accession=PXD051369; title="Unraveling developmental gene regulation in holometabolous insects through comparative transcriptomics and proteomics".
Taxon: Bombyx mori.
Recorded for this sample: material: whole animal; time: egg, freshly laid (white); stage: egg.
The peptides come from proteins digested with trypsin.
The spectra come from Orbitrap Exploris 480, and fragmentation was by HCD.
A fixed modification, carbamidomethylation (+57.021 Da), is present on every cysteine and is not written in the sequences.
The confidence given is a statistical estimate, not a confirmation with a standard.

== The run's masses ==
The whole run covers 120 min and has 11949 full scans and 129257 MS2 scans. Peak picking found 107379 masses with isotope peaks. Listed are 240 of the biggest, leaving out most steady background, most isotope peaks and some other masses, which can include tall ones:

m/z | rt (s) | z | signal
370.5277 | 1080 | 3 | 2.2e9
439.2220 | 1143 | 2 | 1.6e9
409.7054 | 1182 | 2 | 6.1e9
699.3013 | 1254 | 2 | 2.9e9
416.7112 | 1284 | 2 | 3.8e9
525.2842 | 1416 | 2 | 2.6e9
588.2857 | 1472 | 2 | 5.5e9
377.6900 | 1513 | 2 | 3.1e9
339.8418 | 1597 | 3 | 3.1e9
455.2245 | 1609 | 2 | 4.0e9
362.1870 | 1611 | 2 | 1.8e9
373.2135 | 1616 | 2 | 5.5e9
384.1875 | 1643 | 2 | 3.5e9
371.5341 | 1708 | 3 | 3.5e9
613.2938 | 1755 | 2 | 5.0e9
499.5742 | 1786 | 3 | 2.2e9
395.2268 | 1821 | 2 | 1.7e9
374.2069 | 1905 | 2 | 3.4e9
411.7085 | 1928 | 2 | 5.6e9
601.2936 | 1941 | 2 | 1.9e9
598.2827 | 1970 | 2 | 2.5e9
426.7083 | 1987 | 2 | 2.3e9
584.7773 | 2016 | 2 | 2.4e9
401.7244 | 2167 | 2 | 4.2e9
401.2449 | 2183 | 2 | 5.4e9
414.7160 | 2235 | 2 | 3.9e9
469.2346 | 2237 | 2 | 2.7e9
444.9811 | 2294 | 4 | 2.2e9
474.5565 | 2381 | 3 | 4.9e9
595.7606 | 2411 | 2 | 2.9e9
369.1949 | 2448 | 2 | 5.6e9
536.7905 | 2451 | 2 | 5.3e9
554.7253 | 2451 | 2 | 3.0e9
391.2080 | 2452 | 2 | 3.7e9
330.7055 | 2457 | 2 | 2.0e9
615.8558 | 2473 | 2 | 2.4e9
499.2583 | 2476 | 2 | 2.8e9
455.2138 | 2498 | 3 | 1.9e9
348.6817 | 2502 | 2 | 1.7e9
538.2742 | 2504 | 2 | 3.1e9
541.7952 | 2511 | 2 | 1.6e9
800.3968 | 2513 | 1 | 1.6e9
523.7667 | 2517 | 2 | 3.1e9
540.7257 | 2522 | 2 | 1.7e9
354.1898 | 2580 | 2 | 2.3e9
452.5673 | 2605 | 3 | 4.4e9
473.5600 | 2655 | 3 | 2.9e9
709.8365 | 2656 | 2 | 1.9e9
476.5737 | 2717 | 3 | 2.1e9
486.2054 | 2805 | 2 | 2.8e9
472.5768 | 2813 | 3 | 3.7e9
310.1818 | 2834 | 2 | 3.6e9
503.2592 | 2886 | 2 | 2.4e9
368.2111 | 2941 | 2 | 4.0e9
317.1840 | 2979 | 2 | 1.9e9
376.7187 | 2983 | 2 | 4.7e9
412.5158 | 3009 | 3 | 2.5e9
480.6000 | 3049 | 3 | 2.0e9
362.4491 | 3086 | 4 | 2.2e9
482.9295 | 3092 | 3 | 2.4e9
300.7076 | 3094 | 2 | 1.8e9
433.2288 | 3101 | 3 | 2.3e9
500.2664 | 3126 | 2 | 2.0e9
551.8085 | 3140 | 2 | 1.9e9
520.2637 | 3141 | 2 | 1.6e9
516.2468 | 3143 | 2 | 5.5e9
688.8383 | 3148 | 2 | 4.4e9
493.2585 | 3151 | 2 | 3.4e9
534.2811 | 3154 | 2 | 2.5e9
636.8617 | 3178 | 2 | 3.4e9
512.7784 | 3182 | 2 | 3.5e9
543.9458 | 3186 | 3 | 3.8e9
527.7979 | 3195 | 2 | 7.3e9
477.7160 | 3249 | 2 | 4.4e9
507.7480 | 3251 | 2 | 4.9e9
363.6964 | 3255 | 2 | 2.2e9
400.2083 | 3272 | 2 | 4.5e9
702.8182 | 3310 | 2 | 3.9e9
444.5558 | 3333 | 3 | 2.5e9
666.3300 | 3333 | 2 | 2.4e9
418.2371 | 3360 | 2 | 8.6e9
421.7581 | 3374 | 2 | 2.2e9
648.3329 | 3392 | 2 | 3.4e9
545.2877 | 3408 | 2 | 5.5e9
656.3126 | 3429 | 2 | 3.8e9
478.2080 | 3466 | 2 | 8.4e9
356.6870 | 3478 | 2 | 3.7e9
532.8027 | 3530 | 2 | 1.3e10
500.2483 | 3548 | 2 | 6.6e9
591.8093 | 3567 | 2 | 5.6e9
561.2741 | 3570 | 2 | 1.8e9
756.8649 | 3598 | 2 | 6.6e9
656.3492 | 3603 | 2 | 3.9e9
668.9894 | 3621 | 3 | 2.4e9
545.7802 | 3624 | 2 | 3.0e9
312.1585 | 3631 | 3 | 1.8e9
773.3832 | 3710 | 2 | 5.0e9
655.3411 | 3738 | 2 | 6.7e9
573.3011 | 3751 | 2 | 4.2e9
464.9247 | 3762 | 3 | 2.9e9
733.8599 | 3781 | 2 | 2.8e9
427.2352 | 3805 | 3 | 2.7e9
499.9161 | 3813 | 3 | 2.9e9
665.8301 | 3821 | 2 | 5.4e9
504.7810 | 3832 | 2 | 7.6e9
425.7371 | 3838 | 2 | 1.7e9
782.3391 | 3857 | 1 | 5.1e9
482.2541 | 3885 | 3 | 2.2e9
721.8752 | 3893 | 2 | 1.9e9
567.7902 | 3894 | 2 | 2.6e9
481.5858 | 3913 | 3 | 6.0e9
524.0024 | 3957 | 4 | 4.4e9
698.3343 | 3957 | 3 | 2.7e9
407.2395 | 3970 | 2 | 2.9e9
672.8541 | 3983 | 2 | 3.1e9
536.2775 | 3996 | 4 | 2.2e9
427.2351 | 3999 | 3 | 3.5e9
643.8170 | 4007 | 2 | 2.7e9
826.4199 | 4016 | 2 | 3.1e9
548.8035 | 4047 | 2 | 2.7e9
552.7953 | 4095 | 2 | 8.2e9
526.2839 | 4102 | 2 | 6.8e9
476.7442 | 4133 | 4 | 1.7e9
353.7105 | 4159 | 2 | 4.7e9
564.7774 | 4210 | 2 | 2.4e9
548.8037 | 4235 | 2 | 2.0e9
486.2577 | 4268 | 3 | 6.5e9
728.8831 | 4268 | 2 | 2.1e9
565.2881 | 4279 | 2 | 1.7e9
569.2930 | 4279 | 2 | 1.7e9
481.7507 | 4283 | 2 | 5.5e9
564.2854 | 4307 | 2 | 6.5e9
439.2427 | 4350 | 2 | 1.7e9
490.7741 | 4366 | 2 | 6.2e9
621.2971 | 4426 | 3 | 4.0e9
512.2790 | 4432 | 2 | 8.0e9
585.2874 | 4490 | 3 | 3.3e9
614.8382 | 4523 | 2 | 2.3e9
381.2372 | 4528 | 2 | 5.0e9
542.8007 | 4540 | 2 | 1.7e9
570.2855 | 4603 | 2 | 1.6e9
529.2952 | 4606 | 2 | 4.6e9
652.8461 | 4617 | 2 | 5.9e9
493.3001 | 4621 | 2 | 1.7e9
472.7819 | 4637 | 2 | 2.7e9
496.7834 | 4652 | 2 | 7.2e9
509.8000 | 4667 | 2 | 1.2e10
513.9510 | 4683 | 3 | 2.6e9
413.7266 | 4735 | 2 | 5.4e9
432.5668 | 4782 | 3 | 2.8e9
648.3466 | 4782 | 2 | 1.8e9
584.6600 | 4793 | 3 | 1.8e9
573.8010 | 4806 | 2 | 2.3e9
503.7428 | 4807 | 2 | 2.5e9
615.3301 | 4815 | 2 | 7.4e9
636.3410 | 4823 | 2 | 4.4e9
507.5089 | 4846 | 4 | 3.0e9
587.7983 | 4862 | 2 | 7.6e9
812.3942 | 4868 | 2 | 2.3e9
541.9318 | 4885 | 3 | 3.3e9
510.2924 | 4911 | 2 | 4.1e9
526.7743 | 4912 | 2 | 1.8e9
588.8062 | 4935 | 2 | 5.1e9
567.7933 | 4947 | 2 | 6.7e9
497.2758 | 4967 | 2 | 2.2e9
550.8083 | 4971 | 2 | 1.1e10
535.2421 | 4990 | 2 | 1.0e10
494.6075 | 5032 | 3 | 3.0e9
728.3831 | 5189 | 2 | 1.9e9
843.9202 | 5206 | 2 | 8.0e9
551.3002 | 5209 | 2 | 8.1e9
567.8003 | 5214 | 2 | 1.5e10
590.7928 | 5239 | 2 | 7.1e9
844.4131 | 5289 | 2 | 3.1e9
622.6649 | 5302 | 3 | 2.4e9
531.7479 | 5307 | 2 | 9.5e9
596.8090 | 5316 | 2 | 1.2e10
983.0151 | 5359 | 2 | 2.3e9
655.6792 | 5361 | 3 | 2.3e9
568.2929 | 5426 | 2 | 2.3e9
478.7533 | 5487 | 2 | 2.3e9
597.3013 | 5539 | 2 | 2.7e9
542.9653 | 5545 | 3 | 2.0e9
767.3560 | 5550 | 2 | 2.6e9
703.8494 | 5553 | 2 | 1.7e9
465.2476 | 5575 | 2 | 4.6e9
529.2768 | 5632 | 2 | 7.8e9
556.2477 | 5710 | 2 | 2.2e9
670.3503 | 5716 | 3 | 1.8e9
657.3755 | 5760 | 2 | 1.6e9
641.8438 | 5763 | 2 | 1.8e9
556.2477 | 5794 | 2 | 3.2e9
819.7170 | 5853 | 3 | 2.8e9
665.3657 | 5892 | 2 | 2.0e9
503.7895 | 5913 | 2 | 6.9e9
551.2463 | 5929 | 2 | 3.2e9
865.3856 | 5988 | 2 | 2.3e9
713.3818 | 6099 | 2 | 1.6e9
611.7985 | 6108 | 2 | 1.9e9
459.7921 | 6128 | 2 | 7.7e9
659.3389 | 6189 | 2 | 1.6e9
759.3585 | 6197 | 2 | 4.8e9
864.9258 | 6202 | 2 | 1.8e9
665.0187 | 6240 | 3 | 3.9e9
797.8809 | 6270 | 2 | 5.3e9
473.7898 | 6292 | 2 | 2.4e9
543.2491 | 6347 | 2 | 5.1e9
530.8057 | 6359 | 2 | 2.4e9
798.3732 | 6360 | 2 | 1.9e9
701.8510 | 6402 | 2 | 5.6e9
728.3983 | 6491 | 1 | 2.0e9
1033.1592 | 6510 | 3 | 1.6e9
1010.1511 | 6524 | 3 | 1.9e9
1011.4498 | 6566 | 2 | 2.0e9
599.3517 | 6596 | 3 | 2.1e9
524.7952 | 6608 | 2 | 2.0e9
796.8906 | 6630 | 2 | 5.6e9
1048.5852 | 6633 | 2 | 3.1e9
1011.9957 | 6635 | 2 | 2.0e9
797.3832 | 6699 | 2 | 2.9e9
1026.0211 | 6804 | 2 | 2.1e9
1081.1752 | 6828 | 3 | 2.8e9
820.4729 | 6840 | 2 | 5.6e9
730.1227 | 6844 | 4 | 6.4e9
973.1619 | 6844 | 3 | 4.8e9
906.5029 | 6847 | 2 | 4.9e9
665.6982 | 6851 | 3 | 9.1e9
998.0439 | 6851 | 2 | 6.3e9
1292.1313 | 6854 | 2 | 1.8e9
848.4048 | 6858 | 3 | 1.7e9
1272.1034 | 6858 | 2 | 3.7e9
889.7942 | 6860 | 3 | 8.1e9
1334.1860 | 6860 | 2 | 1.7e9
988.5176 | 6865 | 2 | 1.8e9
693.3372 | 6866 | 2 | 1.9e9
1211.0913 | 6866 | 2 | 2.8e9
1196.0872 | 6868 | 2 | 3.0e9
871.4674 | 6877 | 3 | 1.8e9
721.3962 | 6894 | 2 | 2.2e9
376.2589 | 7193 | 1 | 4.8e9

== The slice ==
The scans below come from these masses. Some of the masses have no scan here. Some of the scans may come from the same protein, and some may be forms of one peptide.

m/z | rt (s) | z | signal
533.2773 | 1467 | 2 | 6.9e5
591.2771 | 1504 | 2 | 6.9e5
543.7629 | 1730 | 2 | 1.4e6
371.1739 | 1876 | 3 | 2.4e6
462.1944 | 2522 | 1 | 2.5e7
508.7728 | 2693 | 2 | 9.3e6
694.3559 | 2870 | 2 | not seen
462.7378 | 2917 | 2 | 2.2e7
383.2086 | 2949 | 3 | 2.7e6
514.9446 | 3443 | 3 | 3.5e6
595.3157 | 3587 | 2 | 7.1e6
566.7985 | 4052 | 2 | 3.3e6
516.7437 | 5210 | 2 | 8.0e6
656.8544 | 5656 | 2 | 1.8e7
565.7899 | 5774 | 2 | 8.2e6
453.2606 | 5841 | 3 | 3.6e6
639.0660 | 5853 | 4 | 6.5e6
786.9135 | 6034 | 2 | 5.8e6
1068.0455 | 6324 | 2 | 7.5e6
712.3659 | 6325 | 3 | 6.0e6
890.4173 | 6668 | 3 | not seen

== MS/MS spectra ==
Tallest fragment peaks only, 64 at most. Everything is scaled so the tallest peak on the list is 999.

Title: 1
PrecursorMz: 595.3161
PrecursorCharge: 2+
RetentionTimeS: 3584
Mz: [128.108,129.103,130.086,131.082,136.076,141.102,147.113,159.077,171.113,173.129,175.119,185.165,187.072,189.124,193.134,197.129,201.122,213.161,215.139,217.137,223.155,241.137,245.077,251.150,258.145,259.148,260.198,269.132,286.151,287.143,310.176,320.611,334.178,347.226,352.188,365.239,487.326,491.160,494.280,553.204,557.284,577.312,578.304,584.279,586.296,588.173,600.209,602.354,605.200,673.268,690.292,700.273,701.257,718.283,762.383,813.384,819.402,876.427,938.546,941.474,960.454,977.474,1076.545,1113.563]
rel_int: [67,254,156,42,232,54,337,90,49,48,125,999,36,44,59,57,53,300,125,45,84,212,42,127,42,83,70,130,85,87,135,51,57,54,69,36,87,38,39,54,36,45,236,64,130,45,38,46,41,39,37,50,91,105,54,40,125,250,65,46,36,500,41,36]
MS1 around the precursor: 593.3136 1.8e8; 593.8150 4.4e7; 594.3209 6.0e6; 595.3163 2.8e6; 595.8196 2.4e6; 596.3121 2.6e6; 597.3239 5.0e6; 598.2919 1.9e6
Annotation: y_1 at 147.113; y_2 at 260.198; y_4 at 487.326; y_5 at 602.354; y_6 at 762.383; y_7 at 819.402; y_8 at 876.427; y_9 at 977.474; y_10 at 1076.545; b_2 at 213.161; y_1-H2O at 129.103; y_1-NH3 at 130.086; y_9-NH3 at 960.454; a_2 at 185.165; internal TG-CO at 131.082; internal TG at 159.077; internal VT-CO at 173.129; internal VT at 201.122; internal VTG at 258.145
Candidate peptides:
* LVTGGCDNLIK (high)
Source protein: Protein SEC13 homolog (101741617, A0A8R2ANM5)

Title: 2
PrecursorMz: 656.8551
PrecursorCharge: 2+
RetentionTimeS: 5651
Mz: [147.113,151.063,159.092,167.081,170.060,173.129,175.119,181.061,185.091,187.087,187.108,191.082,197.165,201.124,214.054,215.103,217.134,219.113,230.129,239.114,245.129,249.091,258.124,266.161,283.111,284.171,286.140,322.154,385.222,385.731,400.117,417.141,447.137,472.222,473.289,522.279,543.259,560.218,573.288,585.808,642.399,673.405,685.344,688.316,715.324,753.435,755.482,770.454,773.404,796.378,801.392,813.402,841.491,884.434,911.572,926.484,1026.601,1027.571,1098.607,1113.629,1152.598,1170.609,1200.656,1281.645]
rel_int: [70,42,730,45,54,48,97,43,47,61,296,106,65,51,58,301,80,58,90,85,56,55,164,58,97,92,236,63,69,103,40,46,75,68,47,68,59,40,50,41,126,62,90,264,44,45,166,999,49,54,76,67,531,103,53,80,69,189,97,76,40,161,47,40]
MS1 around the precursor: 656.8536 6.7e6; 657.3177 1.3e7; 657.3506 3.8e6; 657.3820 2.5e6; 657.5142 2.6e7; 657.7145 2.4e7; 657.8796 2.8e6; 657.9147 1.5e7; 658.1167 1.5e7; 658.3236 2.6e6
Annotation: y_1 at 175.119; y_4 at 473.289; y_6 at 673.405; y_7 at 770.454; y_7++ at 385.731; y_8 at 841.491; y_9 at 1027.571; y_10 at 1098.607; b_2 at 215.103; b_3 at 286.140; b_4 at 472.222; b_5 at 543.259; a_2 at 187.108; internal PS-H2O at 167.081; internal SL-CO at 173.129; internal PS at 185.091; internal SL at 201.124; internal AW-CO at 230.129; internal AW at 258.124; imm. W at 159.092
Candidate peptides:
* DVAWAPSLGLQR (high)
Source protein: Protein SEC13 homolog (101741617, A0A8R2ANM5)
Looks chimeric with: KITDDDLTM(ox)YWDDVKEQPFLQYHTHK/5 at m/z 657.31, with y_1 at 147.113; y_2 at 284.171; y_3 at 385.222; y_4 at 522.279; b_5 at 573.288; y_5 at 685.344; b_6 at 688.316; y_6 at 813.402; y_7 at 926.484; y_9 at 1170.609

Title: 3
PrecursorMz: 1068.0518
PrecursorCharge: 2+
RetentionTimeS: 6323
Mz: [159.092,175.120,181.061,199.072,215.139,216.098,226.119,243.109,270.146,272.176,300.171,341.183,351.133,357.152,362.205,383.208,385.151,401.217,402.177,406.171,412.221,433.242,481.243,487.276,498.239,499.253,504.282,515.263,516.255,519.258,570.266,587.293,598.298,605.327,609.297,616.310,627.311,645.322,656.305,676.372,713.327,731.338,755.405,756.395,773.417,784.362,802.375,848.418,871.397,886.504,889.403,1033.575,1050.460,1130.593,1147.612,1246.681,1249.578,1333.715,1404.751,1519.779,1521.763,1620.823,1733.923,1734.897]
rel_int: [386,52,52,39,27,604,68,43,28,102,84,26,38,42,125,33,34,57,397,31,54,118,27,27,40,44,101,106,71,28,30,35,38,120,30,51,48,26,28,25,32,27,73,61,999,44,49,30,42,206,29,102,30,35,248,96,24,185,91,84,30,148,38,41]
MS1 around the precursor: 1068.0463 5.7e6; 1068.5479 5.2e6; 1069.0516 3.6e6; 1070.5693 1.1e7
Annotation: y_3 at 362.205; y_4 at 433.242; y_5 at 504.282; y_6 at 605.327; y_8 at 773.417; y_9 at 886.504; y_10 at 1033.575; y_11 at 1147.612; y_12 at 1246.681; y_13 at 1333.715; y_14 at 1404.751; y_15 at 1519.779; y_16 at 1620.823; y_17 at 1733.923; b_2 at 216.098; b_3 at 402.177; b_4 at 515.263; b_5 at 616.310; b_6 at 731.338; b_7 at 802.375; b_8 at 889.403; b_11 at 1249.578; y_8-H2O at 755.405; y_8-NH3 at 756.395; y_11-NH3 at 1130.593; b_2-NH3 at 199.072; b_3-NH3 at 385.151; b_4-NH3 at 498.239; b_5-H2O at 598.298; b_6-H2O at 713.327; b_7-H2O at 784.362; b_8-H2O at 871.397; internal LT at 215.139; internal PAT at 270.146; internal WL-CO at 272.176; internal WL at 300.171; internal PATA at 341.183; internal WLT-H2O at 383.208; internal WLT at 401.217; internal PATAA at 412.221; internal PATAAS at 499.253; imm. W at 159.092
Candidate peptides:
* SQWLTDASVNFLPATAASQK (fairly high)
Source protein: VMP25 (101737921, H9JAP2)

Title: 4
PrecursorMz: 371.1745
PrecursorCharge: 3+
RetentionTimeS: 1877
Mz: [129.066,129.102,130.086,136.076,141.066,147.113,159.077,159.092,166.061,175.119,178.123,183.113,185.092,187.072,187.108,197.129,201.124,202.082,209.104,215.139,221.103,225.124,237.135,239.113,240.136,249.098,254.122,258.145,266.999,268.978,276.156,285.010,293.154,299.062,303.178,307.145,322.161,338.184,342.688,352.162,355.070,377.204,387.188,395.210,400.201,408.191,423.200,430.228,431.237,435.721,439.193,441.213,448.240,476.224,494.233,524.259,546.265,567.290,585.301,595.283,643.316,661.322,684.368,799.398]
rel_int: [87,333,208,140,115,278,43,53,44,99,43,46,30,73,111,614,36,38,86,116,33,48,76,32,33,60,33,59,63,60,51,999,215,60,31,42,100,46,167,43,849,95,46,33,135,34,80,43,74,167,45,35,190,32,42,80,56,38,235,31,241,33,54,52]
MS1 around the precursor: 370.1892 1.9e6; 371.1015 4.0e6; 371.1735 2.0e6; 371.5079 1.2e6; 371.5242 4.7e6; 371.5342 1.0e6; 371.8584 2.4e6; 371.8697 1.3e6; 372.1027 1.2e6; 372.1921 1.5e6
Annotation: y_1 at 175.119; y_2 at 338.184; y_3 at 524.259; y_4 at 661.322; y_3-NH3++ at 254.122; y_6-H2O++ at 441.213; a_2 at 185.092; imm. Y at 136.076; imm. W at 159.092
Candidate peptides:
* DPHTHWYR (fairly high)
Source protein: Nuclear cap-binding protein subunit 1 (A0A8R1WIY8)
Looks chimeric with: ELADVHATEK/3 at m/z 371.52, with y_1 at 147.113; y_2 at 276.156; y_3 at 377.204; y_4 at 448.240; y_5 at 585.301; y_6 at 684.368; y_7 at 799.398

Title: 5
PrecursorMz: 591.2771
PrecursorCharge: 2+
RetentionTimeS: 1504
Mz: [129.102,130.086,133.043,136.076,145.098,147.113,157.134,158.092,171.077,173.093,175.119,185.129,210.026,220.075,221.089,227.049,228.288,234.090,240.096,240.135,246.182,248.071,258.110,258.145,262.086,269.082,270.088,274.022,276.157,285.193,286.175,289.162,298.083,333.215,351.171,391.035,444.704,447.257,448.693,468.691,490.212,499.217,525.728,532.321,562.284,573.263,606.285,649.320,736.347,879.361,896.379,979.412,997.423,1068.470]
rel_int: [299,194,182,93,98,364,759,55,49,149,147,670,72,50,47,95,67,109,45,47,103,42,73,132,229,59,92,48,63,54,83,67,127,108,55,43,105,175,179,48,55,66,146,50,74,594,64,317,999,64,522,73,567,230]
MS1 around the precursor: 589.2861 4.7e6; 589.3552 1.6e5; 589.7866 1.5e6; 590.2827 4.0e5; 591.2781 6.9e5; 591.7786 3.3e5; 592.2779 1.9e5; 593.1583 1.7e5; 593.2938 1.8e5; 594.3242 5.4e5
Annotation: y_1 at 147.113; y_2 at 246.182; y_3 at 333.215; y_4 at 447.257; y_5 at 562.284; y_6 at 649.320; y_7 at 736.347; y_8 at 896.379; y_8++ at 448.693; y_9 at 997.423; y_9++ at 499.217; y_10 at 1068.470; b_2 at 185.129; b_3 at 286.175; y_1-H2O at 129.102; y_1-NH3 at 130.086; y_8-NH3 at 879.361; y_9-H2O at 979.412; y_9-H2O++ at 490.212; y_10-H2O++ at 525.728; a_2 at 157.134; internal AT-CO at 145.098; internal AT at 173.093; internal CS-CO at 220.075; internal TC-CO at 234.090; internal CS at 248.071; internal TC at 262.086; imm. C(cam) at 133.043
Candidate peptides:
* LATCSSDNSVK (high)
Source protein: Protein SEC13 homolog (101741617, A0A8R2ANM5)

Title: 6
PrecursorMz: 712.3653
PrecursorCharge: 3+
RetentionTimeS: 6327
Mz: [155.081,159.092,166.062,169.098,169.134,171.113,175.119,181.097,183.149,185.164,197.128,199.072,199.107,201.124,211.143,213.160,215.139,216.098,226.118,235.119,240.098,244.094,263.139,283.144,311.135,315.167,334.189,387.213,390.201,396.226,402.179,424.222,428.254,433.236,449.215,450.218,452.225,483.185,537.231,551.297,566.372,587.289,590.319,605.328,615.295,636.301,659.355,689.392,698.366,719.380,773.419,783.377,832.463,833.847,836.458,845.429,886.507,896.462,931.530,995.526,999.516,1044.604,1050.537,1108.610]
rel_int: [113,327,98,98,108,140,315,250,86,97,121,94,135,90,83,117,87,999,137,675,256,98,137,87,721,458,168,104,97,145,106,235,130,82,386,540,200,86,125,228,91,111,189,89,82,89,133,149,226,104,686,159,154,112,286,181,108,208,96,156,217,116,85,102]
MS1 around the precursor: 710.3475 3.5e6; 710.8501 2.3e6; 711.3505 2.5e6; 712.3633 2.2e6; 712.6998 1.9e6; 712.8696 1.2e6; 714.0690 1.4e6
Same neutral mass as scan 3, in a different charge state and at about the same time. The peaks in common include that scan's b_2, b_3, y_6, y_8 and y_9.
Annotation: y_6 at 605.328; y_8 at 773.419; y_8++ at 387.213; y_9 at 886.507; b_2 at 216.098; b_3 at 402.179; b_2-NH3 at 199.072; internal ATAA at 315.167; imm. W at 159.092
Candidate peptides:
* SQWLTDASVNFLPATAASQK (fairly high)
Source protein: VMP25 (101737921, H9JAP2)

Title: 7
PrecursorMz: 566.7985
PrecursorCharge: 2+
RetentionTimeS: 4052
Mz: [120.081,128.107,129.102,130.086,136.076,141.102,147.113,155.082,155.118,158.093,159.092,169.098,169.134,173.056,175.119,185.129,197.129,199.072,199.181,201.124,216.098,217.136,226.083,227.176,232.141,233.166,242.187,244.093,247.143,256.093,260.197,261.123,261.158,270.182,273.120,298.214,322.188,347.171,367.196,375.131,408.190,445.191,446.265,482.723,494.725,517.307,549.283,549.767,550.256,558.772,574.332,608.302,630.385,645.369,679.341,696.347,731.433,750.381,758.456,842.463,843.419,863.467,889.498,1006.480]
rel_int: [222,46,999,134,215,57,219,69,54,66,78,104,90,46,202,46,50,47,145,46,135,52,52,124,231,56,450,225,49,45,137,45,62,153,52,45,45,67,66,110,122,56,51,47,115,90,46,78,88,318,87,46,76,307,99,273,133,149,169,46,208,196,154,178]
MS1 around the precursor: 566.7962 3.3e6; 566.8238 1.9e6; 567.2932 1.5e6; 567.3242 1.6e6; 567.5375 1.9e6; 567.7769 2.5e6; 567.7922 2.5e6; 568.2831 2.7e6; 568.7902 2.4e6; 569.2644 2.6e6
Annotation: y_1 at 147.113; y_2 at 260.197; y_4 at 446.265; y_5 at 517.307; y_6 at 630.385; y_7 at 731.433; b_2 at 173.056; y_1-H2O at 129.102; y_1-NH3 at 130.086; y_2-H2O at 242.187; y_8-NH3 at 842.463; b_3-H2O at 256.093
Candidate peptides:
* N(deam)GTQTLAADLK (fairly high)
Source protein: Protein SEC13 homolog (101741617, A0A8R2ANM5)

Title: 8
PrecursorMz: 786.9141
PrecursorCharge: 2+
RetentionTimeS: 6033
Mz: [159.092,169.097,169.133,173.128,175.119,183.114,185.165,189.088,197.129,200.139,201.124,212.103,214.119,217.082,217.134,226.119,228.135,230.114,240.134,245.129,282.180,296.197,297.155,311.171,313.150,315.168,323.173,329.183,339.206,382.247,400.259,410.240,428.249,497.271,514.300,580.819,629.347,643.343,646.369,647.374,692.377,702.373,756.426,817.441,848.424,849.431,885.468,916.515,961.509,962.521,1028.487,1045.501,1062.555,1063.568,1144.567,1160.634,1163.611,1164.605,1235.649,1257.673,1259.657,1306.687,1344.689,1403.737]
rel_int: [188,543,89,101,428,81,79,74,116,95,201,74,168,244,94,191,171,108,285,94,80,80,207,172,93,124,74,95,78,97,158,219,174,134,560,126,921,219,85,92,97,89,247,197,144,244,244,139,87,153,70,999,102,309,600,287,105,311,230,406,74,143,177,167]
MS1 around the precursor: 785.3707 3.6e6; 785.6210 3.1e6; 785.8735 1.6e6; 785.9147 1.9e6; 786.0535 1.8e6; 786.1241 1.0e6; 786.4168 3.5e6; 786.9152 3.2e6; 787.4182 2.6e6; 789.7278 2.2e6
Annotation: y_1 at 175.119; y_7 at 817.441; y_8 at 916.515; y_9 at 1063.568; y_10 at 1160.634; y_10++ at 580.819; y_11 at 1257.673; y_11++ at 629.347; b_2 at 217.082; a_2 at 189.088
Candidate peptides:
* SEVPPFVSAEIIER (high)
Source protein: Uncharacterized protein (A0A8R1WGD7)

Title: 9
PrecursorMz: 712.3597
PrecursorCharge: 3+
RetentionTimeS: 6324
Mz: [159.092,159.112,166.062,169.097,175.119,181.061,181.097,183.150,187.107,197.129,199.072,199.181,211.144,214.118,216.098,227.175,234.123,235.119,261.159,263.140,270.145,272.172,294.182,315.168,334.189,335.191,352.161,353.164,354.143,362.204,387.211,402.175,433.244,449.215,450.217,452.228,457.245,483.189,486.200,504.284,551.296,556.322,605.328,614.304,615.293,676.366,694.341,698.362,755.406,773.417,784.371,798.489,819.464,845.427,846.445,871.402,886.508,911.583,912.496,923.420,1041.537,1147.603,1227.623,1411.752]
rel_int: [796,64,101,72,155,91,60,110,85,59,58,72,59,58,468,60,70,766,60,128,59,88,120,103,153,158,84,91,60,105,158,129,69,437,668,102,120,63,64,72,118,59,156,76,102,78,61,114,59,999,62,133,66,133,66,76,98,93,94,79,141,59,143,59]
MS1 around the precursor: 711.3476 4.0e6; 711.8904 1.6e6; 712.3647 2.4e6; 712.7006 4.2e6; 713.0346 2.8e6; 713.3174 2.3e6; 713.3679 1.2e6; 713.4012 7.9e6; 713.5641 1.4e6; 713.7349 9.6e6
Same precursor as scan 6 and at about the same time. Shared peaks include scan 6's b_2, b_3, y_6, y_8, y_8++ and y_9.
Annotation: y_3 at 362.204; y_4 at 433.244; y_5 at 504.284; y_6 at 605.328; y_7 at 676.366; y_8 at 773.417; y_8++ at 387.211; y_9 at 886.508; y_11 at 1147.603; b_2 at 216.098; b_3 at 402.175; y_8-H2O at 755.406; b_2-NH3 at 199.072; b_7-H2O at 784.371; b_8-H2O at 871.402; internal PAT at 270.145; internal ATAA at 315.168; imm. W at 159.092
Candidate peptides:
* SQWLTDASVNFLPATAASQK (fairly high)
Source protein: VMP25 (101737921, H9JAP2)

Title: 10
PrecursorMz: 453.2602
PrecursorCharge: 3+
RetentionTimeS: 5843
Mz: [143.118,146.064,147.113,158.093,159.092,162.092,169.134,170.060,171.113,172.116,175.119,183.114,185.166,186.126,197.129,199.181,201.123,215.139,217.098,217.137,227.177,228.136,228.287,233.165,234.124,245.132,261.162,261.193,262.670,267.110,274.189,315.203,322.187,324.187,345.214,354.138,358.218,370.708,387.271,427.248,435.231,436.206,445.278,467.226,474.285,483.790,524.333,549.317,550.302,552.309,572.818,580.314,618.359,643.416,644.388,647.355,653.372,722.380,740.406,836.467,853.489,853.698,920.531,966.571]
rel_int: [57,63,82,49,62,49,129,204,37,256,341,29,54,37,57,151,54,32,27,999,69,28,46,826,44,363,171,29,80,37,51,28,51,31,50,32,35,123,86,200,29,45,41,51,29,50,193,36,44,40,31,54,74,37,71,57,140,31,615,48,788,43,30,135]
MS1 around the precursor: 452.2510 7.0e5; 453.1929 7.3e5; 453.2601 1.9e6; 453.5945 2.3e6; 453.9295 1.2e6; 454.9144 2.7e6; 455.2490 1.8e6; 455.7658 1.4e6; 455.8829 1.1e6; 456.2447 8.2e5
Annotation: y_1 at 175.119; y_2 at 274.189; y_3 at 387.271; y_4 at 524.333; y_4++ at 262.670; y_5 at 653.372; y_6 at 740.406; y_6++ at 370.708; y_7 at 853.489; y_7++ at 427.248; y_8 at 966.571; y_8++ at 483.790; y_9++ at 549.317; b_2 at 261.162; b_5 at 618.359; y_1-NH3 at 158.093; y_7-NH3 at 836.467; a_2 at 233.165; internal LS-H2O at 183.114; internal IL-CO at 199.181; internal LS at 201.123; internal IM-CO at 217.137; internal IL at 227.177; internal IM at 245.132; internal EH at 267.110; internal SEH at 354.138; internal IMI at 358.218; internal LSEH at 467.226
Candidate peptides:
* FIMILSEHLVR (high)
Source protein: Nuclear cap-binding protein subunit 1 (A0A8R1WIY8)

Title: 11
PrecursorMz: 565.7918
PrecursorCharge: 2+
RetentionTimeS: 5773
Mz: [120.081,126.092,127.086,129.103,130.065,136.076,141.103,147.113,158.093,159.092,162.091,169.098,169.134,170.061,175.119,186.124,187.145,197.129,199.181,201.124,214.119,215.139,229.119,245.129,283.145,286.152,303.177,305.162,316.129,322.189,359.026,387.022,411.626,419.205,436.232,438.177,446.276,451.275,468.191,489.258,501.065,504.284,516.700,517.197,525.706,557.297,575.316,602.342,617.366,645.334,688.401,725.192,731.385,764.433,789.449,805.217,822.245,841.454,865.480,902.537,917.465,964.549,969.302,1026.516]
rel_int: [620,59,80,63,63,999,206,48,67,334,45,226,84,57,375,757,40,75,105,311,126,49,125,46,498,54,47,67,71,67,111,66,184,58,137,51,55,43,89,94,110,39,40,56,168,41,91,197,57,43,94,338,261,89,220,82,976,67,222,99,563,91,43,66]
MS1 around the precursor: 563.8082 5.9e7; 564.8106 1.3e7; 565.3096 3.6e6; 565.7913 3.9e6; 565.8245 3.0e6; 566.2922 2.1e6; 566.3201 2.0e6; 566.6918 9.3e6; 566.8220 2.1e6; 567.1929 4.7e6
Annotation: y_1 at 175.119; y_2 at 303.177; y_3 at 489.258; y_4 at 602.342; y_5 at 731.385; y_6 at 917.465; b_2 at 214.119; y_1-NH3 at 158.093; y_2-NH3 at 286.152; a_2 at 186.124; imm. W at 159.092
Candidate peptides:
* NVWELWQR (high)
Source protein: Nuclear cap-binding protein subunit 1 (A0A8R1WIY8)
Looks chimeric with: DIITLETLGR/2 at m/z 565.83, with b_2 at 229.119; y_4 at 446.276; y_5 at 575.316; y_6 at 688.401; y_7 at 789.449; y_8 at 902.537

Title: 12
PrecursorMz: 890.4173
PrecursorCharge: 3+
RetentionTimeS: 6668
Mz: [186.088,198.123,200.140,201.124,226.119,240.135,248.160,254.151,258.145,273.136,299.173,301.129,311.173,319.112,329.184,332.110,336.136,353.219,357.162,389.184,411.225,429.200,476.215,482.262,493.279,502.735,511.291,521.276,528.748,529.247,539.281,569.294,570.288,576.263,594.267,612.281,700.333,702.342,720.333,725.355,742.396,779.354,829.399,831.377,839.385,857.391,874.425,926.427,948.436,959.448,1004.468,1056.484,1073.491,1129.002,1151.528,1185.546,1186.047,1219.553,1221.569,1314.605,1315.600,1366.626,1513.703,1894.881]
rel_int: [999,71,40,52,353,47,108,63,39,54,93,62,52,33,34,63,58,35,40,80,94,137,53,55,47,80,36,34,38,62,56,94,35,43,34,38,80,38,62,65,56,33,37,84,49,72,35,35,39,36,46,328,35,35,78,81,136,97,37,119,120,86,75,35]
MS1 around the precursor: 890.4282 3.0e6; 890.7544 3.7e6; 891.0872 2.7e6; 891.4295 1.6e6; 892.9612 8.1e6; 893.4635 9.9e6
Annotation: y_2 at 248.160; y_3 at 411.225; y_4 at 482.262; y_5 at 569.294; y_6 at 700.333; y_7 at 831.377; y_8 at 959.448; y_9 at 1056.484; y_9++ at 528.748; y_10 at 1219.553; y_11 at 1366.626; y_12 at 1513.703; y_15 at 1894.881; y_19++ at 1185.546; b_2 at 186.088; b_3 at 299.173; b_12++ at 725.355; internal PQ-CO at 198.123; internal PQ at 226.119; internal PQM at 357.162; internal PQY at 389.184; internal PQYS at 476.215; internal PQYSPF at 720.333; internal PFHFFY at 839.385; y_9++ iso1 at 529.247; y_19++ iso1 at 1186.047
Candidate peptides:
* ANIPQYSPFHFFYPQMMSAYTK with an M+1 precursor (high)
Source protein: VMP25 (101737921, H9JAP2)

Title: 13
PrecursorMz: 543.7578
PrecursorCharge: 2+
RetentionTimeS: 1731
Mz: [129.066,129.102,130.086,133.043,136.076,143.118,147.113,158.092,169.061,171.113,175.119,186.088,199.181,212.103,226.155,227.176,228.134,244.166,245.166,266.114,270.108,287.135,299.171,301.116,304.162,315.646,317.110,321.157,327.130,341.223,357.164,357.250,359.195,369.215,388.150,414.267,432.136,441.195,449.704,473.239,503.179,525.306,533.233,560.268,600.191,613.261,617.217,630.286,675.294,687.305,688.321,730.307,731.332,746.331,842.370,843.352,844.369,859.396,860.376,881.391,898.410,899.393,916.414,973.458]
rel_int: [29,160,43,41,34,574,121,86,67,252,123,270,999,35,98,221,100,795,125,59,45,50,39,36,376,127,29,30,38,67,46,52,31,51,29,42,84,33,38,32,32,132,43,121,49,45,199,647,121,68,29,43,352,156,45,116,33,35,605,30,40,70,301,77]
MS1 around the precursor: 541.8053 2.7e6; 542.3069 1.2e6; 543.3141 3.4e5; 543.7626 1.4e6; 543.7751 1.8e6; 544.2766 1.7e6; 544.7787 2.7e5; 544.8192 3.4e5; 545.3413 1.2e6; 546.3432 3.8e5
Annotation: y_1 at 175.119; y_2 at 304.162; y_4 at 533.233; y_5 at 630.286; y_5++ at 315.646; y_6 at 731.332; y_7 at 859.396; y_8 at 916.414; b_2 at 171.113; b_3 at 228.134; y_1-NH3 at 158.092; y_2-NH3 at 287.135; y_5-NH3 at 613.261; y_6-H2O++ at 357.164; y_7-NH3 at 842.370; y_8-H2O at 898.410; y_8-NH3 at 899.393; y_8-H2O++ at 449.704; a_2 at 143.118; internal LGQ at 299.171; internal PND at 327.130
Candidate peptides:
* GLGQTPNDER (fairly high)
Source protein: Protein SEC13 homolog (101741617, A0A8R2ANM5)
Looks chimeric with: IINADSNDPK/2 at m/z 543.78, with y_1 at 147.113; b_2 at 227.176; y_2 at 244.166; y_3 at 359.195; y_4 at 473.239; y_5 at 560.268; y_6 at 675.294; y_7 at 746.331; y_8 at 860.376; y_9 at 973.458

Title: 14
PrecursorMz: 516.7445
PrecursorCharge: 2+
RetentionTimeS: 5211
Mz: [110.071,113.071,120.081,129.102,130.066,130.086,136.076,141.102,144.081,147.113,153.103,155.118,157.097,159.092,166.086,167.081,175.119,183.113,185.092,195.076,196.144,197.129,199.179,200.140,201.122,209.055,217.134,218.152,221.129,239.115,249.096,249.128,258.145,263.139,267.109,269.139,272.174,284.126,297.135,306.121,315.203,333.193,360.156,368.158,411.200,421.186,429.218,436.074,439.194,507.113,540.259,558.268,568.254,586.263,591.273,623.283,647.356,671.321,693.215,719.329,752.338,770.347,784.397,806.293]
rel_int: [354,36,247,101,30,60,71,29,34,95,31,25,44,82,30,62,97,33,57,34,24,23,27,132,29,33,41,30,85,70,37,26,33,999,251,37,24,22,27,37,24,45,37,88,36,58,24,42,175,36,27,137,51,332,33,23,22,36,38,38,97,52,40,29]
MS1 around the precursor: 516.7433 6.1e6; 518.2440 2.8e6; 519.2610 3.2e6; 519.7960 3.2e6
Annotation: y_1 at 166.086; y_2 at 263.139; b_2 at 267.109; b_3 at 368.158; b_4 at 439.194; b_5 at 586.263; b_7 at 770.347; y_4-H2O at 429.218; b_2-H2O at 249.096; b_4-H2O at 421.186; b_5-H2O at 568.254; b_7-H2O at 752.338; a_2 at 239.115; a_4 at 411.200; a_5 at 558.268; internal PS-CO at 157.097; internal PS-H2O at 167.081; internal PS at 185.092; imm. H at 110.071; imm. F at 120.081
Candidate peptides:
* HETAFPSPF (high)
Source protein: VMP25 (101737921, H9JAP2)

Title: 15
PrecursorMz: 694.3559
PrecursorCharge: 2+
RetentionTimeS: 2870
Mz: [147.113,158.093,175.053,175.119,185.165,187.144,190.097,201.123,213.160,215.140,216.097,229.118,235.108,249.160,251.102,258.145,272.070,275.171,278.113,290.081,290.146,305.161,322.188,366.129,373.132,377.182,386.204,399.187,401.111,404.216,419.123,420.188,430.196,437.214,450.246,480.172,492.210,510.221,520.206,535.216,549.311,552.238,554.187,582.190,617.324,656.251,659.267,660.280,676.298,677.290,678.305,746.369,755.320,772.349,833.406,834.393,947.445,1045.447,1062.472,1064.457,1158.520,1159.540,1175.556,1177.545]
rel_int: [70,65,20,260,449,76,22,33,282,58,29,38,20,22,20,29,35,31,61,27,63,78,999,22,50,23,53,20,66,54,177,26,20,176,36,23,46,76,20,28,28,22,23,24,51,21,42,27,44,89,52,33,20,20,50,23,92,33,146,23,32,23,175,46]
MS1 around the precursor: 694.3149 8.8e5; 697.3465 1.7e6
Annotation: y_1 at 147.113; y_2 at 275.171; y_3 at 404.216; y_5 at 617.324; y_6 at 746.369; y_7 at 833.406; y_8 at 947.445; y_9 at 1062.472; y_10 at 1175.556; b_2 at 213.160; y_2-NH3 at 258.145; y_3-H2O at 386.204; y_9-NH3 at 1045.447; y_10-NH3 at 1158.520; a_2 at 185.165; internal IDNS at 430.196
Candidate peptides:
* IVIDNSENVEQK (high)
Source protein: Venom dipeptidyl peptidase 4 (100270778, A0A8R2R648)

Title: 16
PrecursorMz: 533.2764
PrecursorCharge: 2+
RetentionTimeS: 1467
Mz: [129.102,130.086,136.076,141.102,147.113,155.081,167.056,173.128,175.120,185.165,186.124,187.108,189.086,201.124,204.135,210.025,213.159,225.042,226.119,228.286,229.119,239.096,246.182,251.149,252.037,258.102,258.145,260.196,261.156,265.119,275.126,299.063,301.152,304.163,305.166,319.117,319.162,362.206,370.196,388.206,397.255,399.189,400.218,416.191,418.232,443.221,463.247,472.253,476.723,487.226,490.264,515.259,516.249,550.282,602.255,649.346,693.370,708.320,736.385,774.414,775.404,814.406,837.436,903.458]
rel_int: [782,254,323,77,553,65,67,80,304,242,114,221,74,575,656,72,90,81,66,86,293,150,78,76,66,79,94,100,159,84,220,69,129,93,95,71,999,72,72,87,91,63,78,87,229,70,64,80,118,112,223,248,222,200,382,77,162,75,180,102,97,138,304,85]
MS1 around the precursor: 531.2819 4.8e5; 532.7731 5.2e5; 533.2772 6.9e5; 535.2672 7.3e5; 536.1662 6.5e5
Annotation: y_1 at 147.113; y_2 at 261.156; y_3 at 362.206; y_4 at 463.247; y_5 at 550.282; y_6 at 649.346; y_7 at 736.385; y_8 at 837.436; b_2 at 229.119; y_1-H2O at 129.102; y_1-NH3 at 130.086; b_4-H2O at 399.189; a_2 at 201.124
Candidate peptides:
* VETSVSTTNK (high)
Source protein: Venom dipeptidyl peptidase 4 (100270778, A0A8R2R648)

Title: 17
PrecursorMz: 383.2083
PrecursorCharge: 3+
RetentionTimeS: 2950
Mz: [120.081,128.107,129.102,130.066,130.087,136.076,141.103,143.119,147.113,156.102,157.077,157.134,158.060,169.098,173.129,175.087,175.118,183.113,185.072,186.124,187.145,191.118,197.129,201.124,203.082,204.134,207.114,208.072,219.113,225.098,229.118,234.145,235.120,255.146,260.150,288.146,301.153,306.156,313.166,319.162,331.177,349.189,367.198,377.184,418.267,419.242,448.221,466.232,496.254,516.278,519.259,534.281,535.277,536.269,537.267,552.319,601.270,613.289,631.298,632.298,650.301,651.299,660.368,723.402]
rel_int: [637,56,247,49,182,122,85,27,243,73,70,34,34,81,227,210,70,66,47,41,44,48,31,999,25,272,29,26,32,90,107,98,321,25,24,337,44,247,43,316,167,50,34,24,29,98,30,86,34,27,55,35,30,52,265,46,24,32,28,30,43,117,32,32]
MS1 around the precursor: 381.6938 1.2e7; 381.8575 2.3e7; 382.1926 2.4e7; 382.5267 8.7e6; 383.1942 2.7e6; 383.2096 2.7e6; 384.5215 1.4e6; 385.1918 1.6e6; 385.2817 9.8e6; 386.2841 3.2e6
Annotation: y_1 at 147.113; y_2 at 234.145; y_4 at 418.267; y_7 at 723.402; b_2 at 201.124; y_1-H2O at 129.102; y_1-NH3 at 130.087; b_2-H2O at 183.113; a_2 at 173.129; internal SFAA at 377.184; imm. F at 120.081
Candidate peptides:
* SISHSFAAISK (fairly high)
Source protein: Nuclear cap-binding protein subunit 1 (A0A8R1WIY8)

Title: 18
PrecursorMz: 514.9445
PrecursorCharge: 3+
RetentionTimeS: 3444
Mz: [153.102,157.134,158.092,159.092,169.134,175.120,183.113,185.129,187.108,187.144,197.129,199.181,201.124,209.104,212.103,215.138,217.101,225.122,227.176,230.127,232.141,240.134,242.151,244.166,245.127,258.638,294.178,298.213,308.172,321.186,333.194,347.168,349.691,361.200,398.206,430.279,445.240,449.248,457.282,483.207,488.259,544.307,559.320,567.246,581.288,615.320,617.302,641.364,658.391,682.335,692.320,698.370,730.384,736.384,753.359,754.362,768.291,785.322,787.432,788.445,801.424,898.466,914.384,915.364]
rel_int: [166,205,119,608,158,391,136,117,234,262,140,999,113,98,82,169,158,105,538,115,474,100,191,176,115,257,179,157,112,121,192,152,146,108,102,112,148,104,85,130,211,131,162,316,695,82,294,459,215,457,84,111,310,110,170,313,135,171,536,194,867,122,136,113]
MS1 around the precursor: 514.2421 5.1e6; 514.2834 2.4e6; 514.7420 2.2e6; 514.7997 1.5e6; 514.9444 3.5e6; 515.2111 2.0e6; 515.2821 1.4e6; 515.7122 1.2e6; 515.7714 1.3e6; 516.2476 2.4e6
Annotation: y_2 at 244.166; y_4 at 445.240; y_5 at 544.307; y_6 at 641.364; y_6++ at 321.186; b_2 at 209.104; b_4++ at 230.127; b_5++ at 258.638; b_6++ at 308.172; b_7-H2O at 698.370; b_7-H2O++ at 349.691; imm. W at 159.092
Candidate peptides:
* HALHGVTWPVSNPK (high)
Source protein: Venom dipeptidyl peptidase 4 (100270778, A0A8R2R648)

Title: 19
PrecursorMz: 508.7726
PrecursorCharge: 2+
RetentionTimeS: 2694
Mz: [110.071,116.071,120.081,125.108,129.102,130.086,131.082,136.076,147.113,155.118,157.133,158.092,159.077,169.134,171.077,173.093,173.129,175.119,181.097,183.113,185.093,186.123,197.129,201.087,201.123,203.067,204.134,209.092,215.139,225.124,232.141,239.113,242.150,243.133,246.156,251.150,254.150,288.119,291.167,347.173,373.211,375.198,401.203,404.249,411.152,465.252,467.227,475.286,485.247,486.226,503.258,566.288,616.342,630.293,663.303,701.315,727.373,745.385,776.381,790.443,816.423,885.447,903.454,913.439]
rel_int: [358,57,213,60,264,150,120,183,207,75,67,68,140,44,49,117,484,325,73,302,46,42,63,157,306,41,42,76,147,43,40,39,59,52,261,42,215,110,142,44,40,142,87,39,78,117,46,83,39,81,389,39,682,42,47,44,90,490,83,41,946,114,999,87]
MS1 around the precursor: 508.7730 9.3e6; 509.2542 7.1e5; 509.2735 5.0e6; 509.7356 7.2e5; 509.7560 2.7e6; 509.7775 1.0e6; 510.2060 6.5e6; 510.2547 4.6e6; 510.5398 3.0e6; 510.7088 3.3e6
Annotation: y_1 at 175.119; y_2 at 246.156; y_3 at 375.198; y_4 at 503.258; y_5 at 616.342; y_6 at 745.385; y_7 at 816.423; y_8 at 903.454; b_2 at 201.123; b_4 at 401.203; y_1-NH3 at 158.092; y_4-H2O at 485.247; y_6-H2O at 727.373; y_8-H2O at 885.447; b_2-H2O at 183.113; b_3-H2O at 254.150; a_2 at 173.129; a_4 at 373.211; internal SA-CO at 131.082; internal SA at 159.077; internal AE-CO at 173.093; internal AE at 201.087; internal EL-CO at 215.139; internal EL-H2O at 225.124; internal LQ at 242.150; internal EL at 243.133; internal SAE at 288.119
Candidate peptides:
* LSAELQEAR (high)
Source protein: Nuclear cap-binding protein subunit 1 (A0A8R1WIY8)

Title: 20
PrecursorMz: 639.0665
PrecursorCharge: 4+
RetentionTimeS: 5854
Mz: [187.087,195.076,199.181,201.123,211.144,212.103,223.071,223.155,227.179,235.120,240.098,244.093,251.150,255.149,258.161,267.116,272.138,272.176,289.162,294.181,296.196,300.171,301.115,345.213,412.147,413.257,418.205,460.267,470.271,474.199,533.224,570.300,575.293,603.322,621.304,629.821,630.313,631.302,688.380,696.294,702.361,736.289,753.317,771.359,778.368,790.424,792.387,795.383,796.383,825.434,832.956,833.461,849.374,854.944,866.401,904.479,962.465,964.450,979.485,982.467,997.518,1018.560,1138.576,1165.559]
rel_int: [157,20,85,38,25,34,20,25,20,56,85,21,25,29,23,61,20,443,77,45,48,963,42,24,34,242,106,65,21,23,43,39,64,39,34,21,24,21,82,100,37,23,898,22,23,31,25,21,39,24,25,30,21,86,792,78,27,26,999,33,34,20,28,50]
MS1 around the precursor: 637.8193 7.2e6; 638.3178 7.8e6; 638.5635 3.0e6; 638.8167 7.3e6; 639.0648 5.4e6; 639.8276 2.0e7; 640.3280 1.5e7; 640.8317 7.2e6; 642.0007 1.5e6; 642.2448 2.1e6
Annotation: y_3 at 460.267; y_4 at 575.293; y_5 at 688.380; y_6 at 825.434; y_12++ at 790.424; y_13++ at 854.944; y_13+++ at 570.300; y_14++ at 904.479; y_14+++ at 603.322; y_15++ at 997.518; y_18-H2O++ at 1138.576; b_2-H2O at 240.098; b_4-H2O at 412.147
Candidate peptides:
* EQGDQWVEENRLELHIDWVR with an M+2 precursor (fairly high)
Source protein: Protein SEC13 homolog (101741617, A0A8R2ANM5)

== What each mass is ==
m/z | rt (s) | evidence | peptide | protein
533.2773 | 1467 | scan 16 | VETSVSTTNK | Venom dipeptidyl peptidase 4 (A0A8R2R648)
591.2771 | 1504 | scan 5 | LATCSSDNSVK | Protein SEC13 homolog (A0A8R2ANM5)
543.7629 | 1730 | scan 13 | GLGQTPNDER | Protein SEC13 homolog (A0A8R2ANM5)
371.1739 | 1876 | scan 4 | DPHTHWYR | Nuclear cap-binding protein subunit 1 (A0A8R1WIY8)
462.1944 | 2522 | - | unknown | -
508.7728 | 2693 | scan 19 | LSAELQEAR | Nuclear cap-binding protein subunit 1 (A0A8R1WIY8)
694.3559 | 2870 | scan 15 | IVIDNSENVEQK | Venom dipeptidyl peptidase 4 (A0A8R2R648)
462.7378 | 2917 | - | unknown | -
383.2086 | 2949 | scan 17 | SISHSFAAISK | Nuclear cap-binding protein subunit 1 (A0A8R1WIY8)
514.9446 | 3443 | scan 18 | HALHGVTWPVSNPK | Venom dipeptidyl peptidase 4 (A0A8R2R648)
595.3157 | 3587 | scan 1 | LVTGGCDNLIK | Protein SEC13 homolog (A0A8R2ANM5)
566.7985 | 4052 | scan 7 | N(deam)GTQTLAADLK | Protein SEC13 homolog (A0A8R2ANM5)
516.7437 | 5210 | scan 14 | HETAFPSPF | VMP25 (H9JAP2)
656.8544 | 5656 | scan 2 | DVAWAPSLGLQR | Protein SEC13 homolog (A0A8R2ANM5)
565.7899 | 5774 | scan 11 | NVWELWQR | Nuclear cap-binding protein subunit 1 (A0A8R1WIY8)
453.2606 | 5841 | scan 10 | FIMILSEHLVR | Nuclear cap-binding protein subunit 1 (A0A8R1WIY8)
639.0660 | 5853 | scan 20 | EQGDQWVEENRLELHIDWVR with an M+2 precursor | Protein SEC13 homolog (A0A8R2ANM5)
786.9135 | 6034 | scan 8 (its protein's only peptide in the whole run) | SEVPPFVSAEIIER | Uncharacterized protein (A0A8R1WGD7) (rests on one peptide)
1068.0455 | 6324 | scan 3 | SQWLTDASVNFLPATAASQK | VMP25 (H9JAP2)
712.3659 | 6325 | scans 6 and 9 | SQWLTDASVNFLPATAASQK | VMP25 (H9JAP2)
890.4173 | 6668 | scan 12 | ANIPQYSPFHFFYPQMMSAYTK with an M+1 precursor | VMP25 (H9JAP2)

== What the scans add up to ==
- Scans 1, 2, 5, 7, 13 and 20: 6 peptides of Protein SEC13 homolog (101741617, A0A8R2ANM5). These scans cover residues 28-38, 44-54, 180-190, 194-225 and 301-310 of its 313 residues.
- Scans 3, 6, 9, 12 and 14: 3 peptides of VMP25 (101737921, H9JAP2). These scans cover residues 59-87 and 152-173 of its 231 residues.
- Scans 4, 10, 11, 17 and 19: 5 peptides of Nuclear cap-binding protein subunit 1 (A0A8R1WIY8). These scans cover residues 562-572, 593-600, 659-667, 724-734 and 741-748 of its 797 residues.
- Scans 15, 16 and 18: 3 peptides of Venom dipeptidyl peptidase 4 (100270778, A0A8R2R648). These scans cover residues 189-198, 544-555 and 659-672 of its 1590 residues.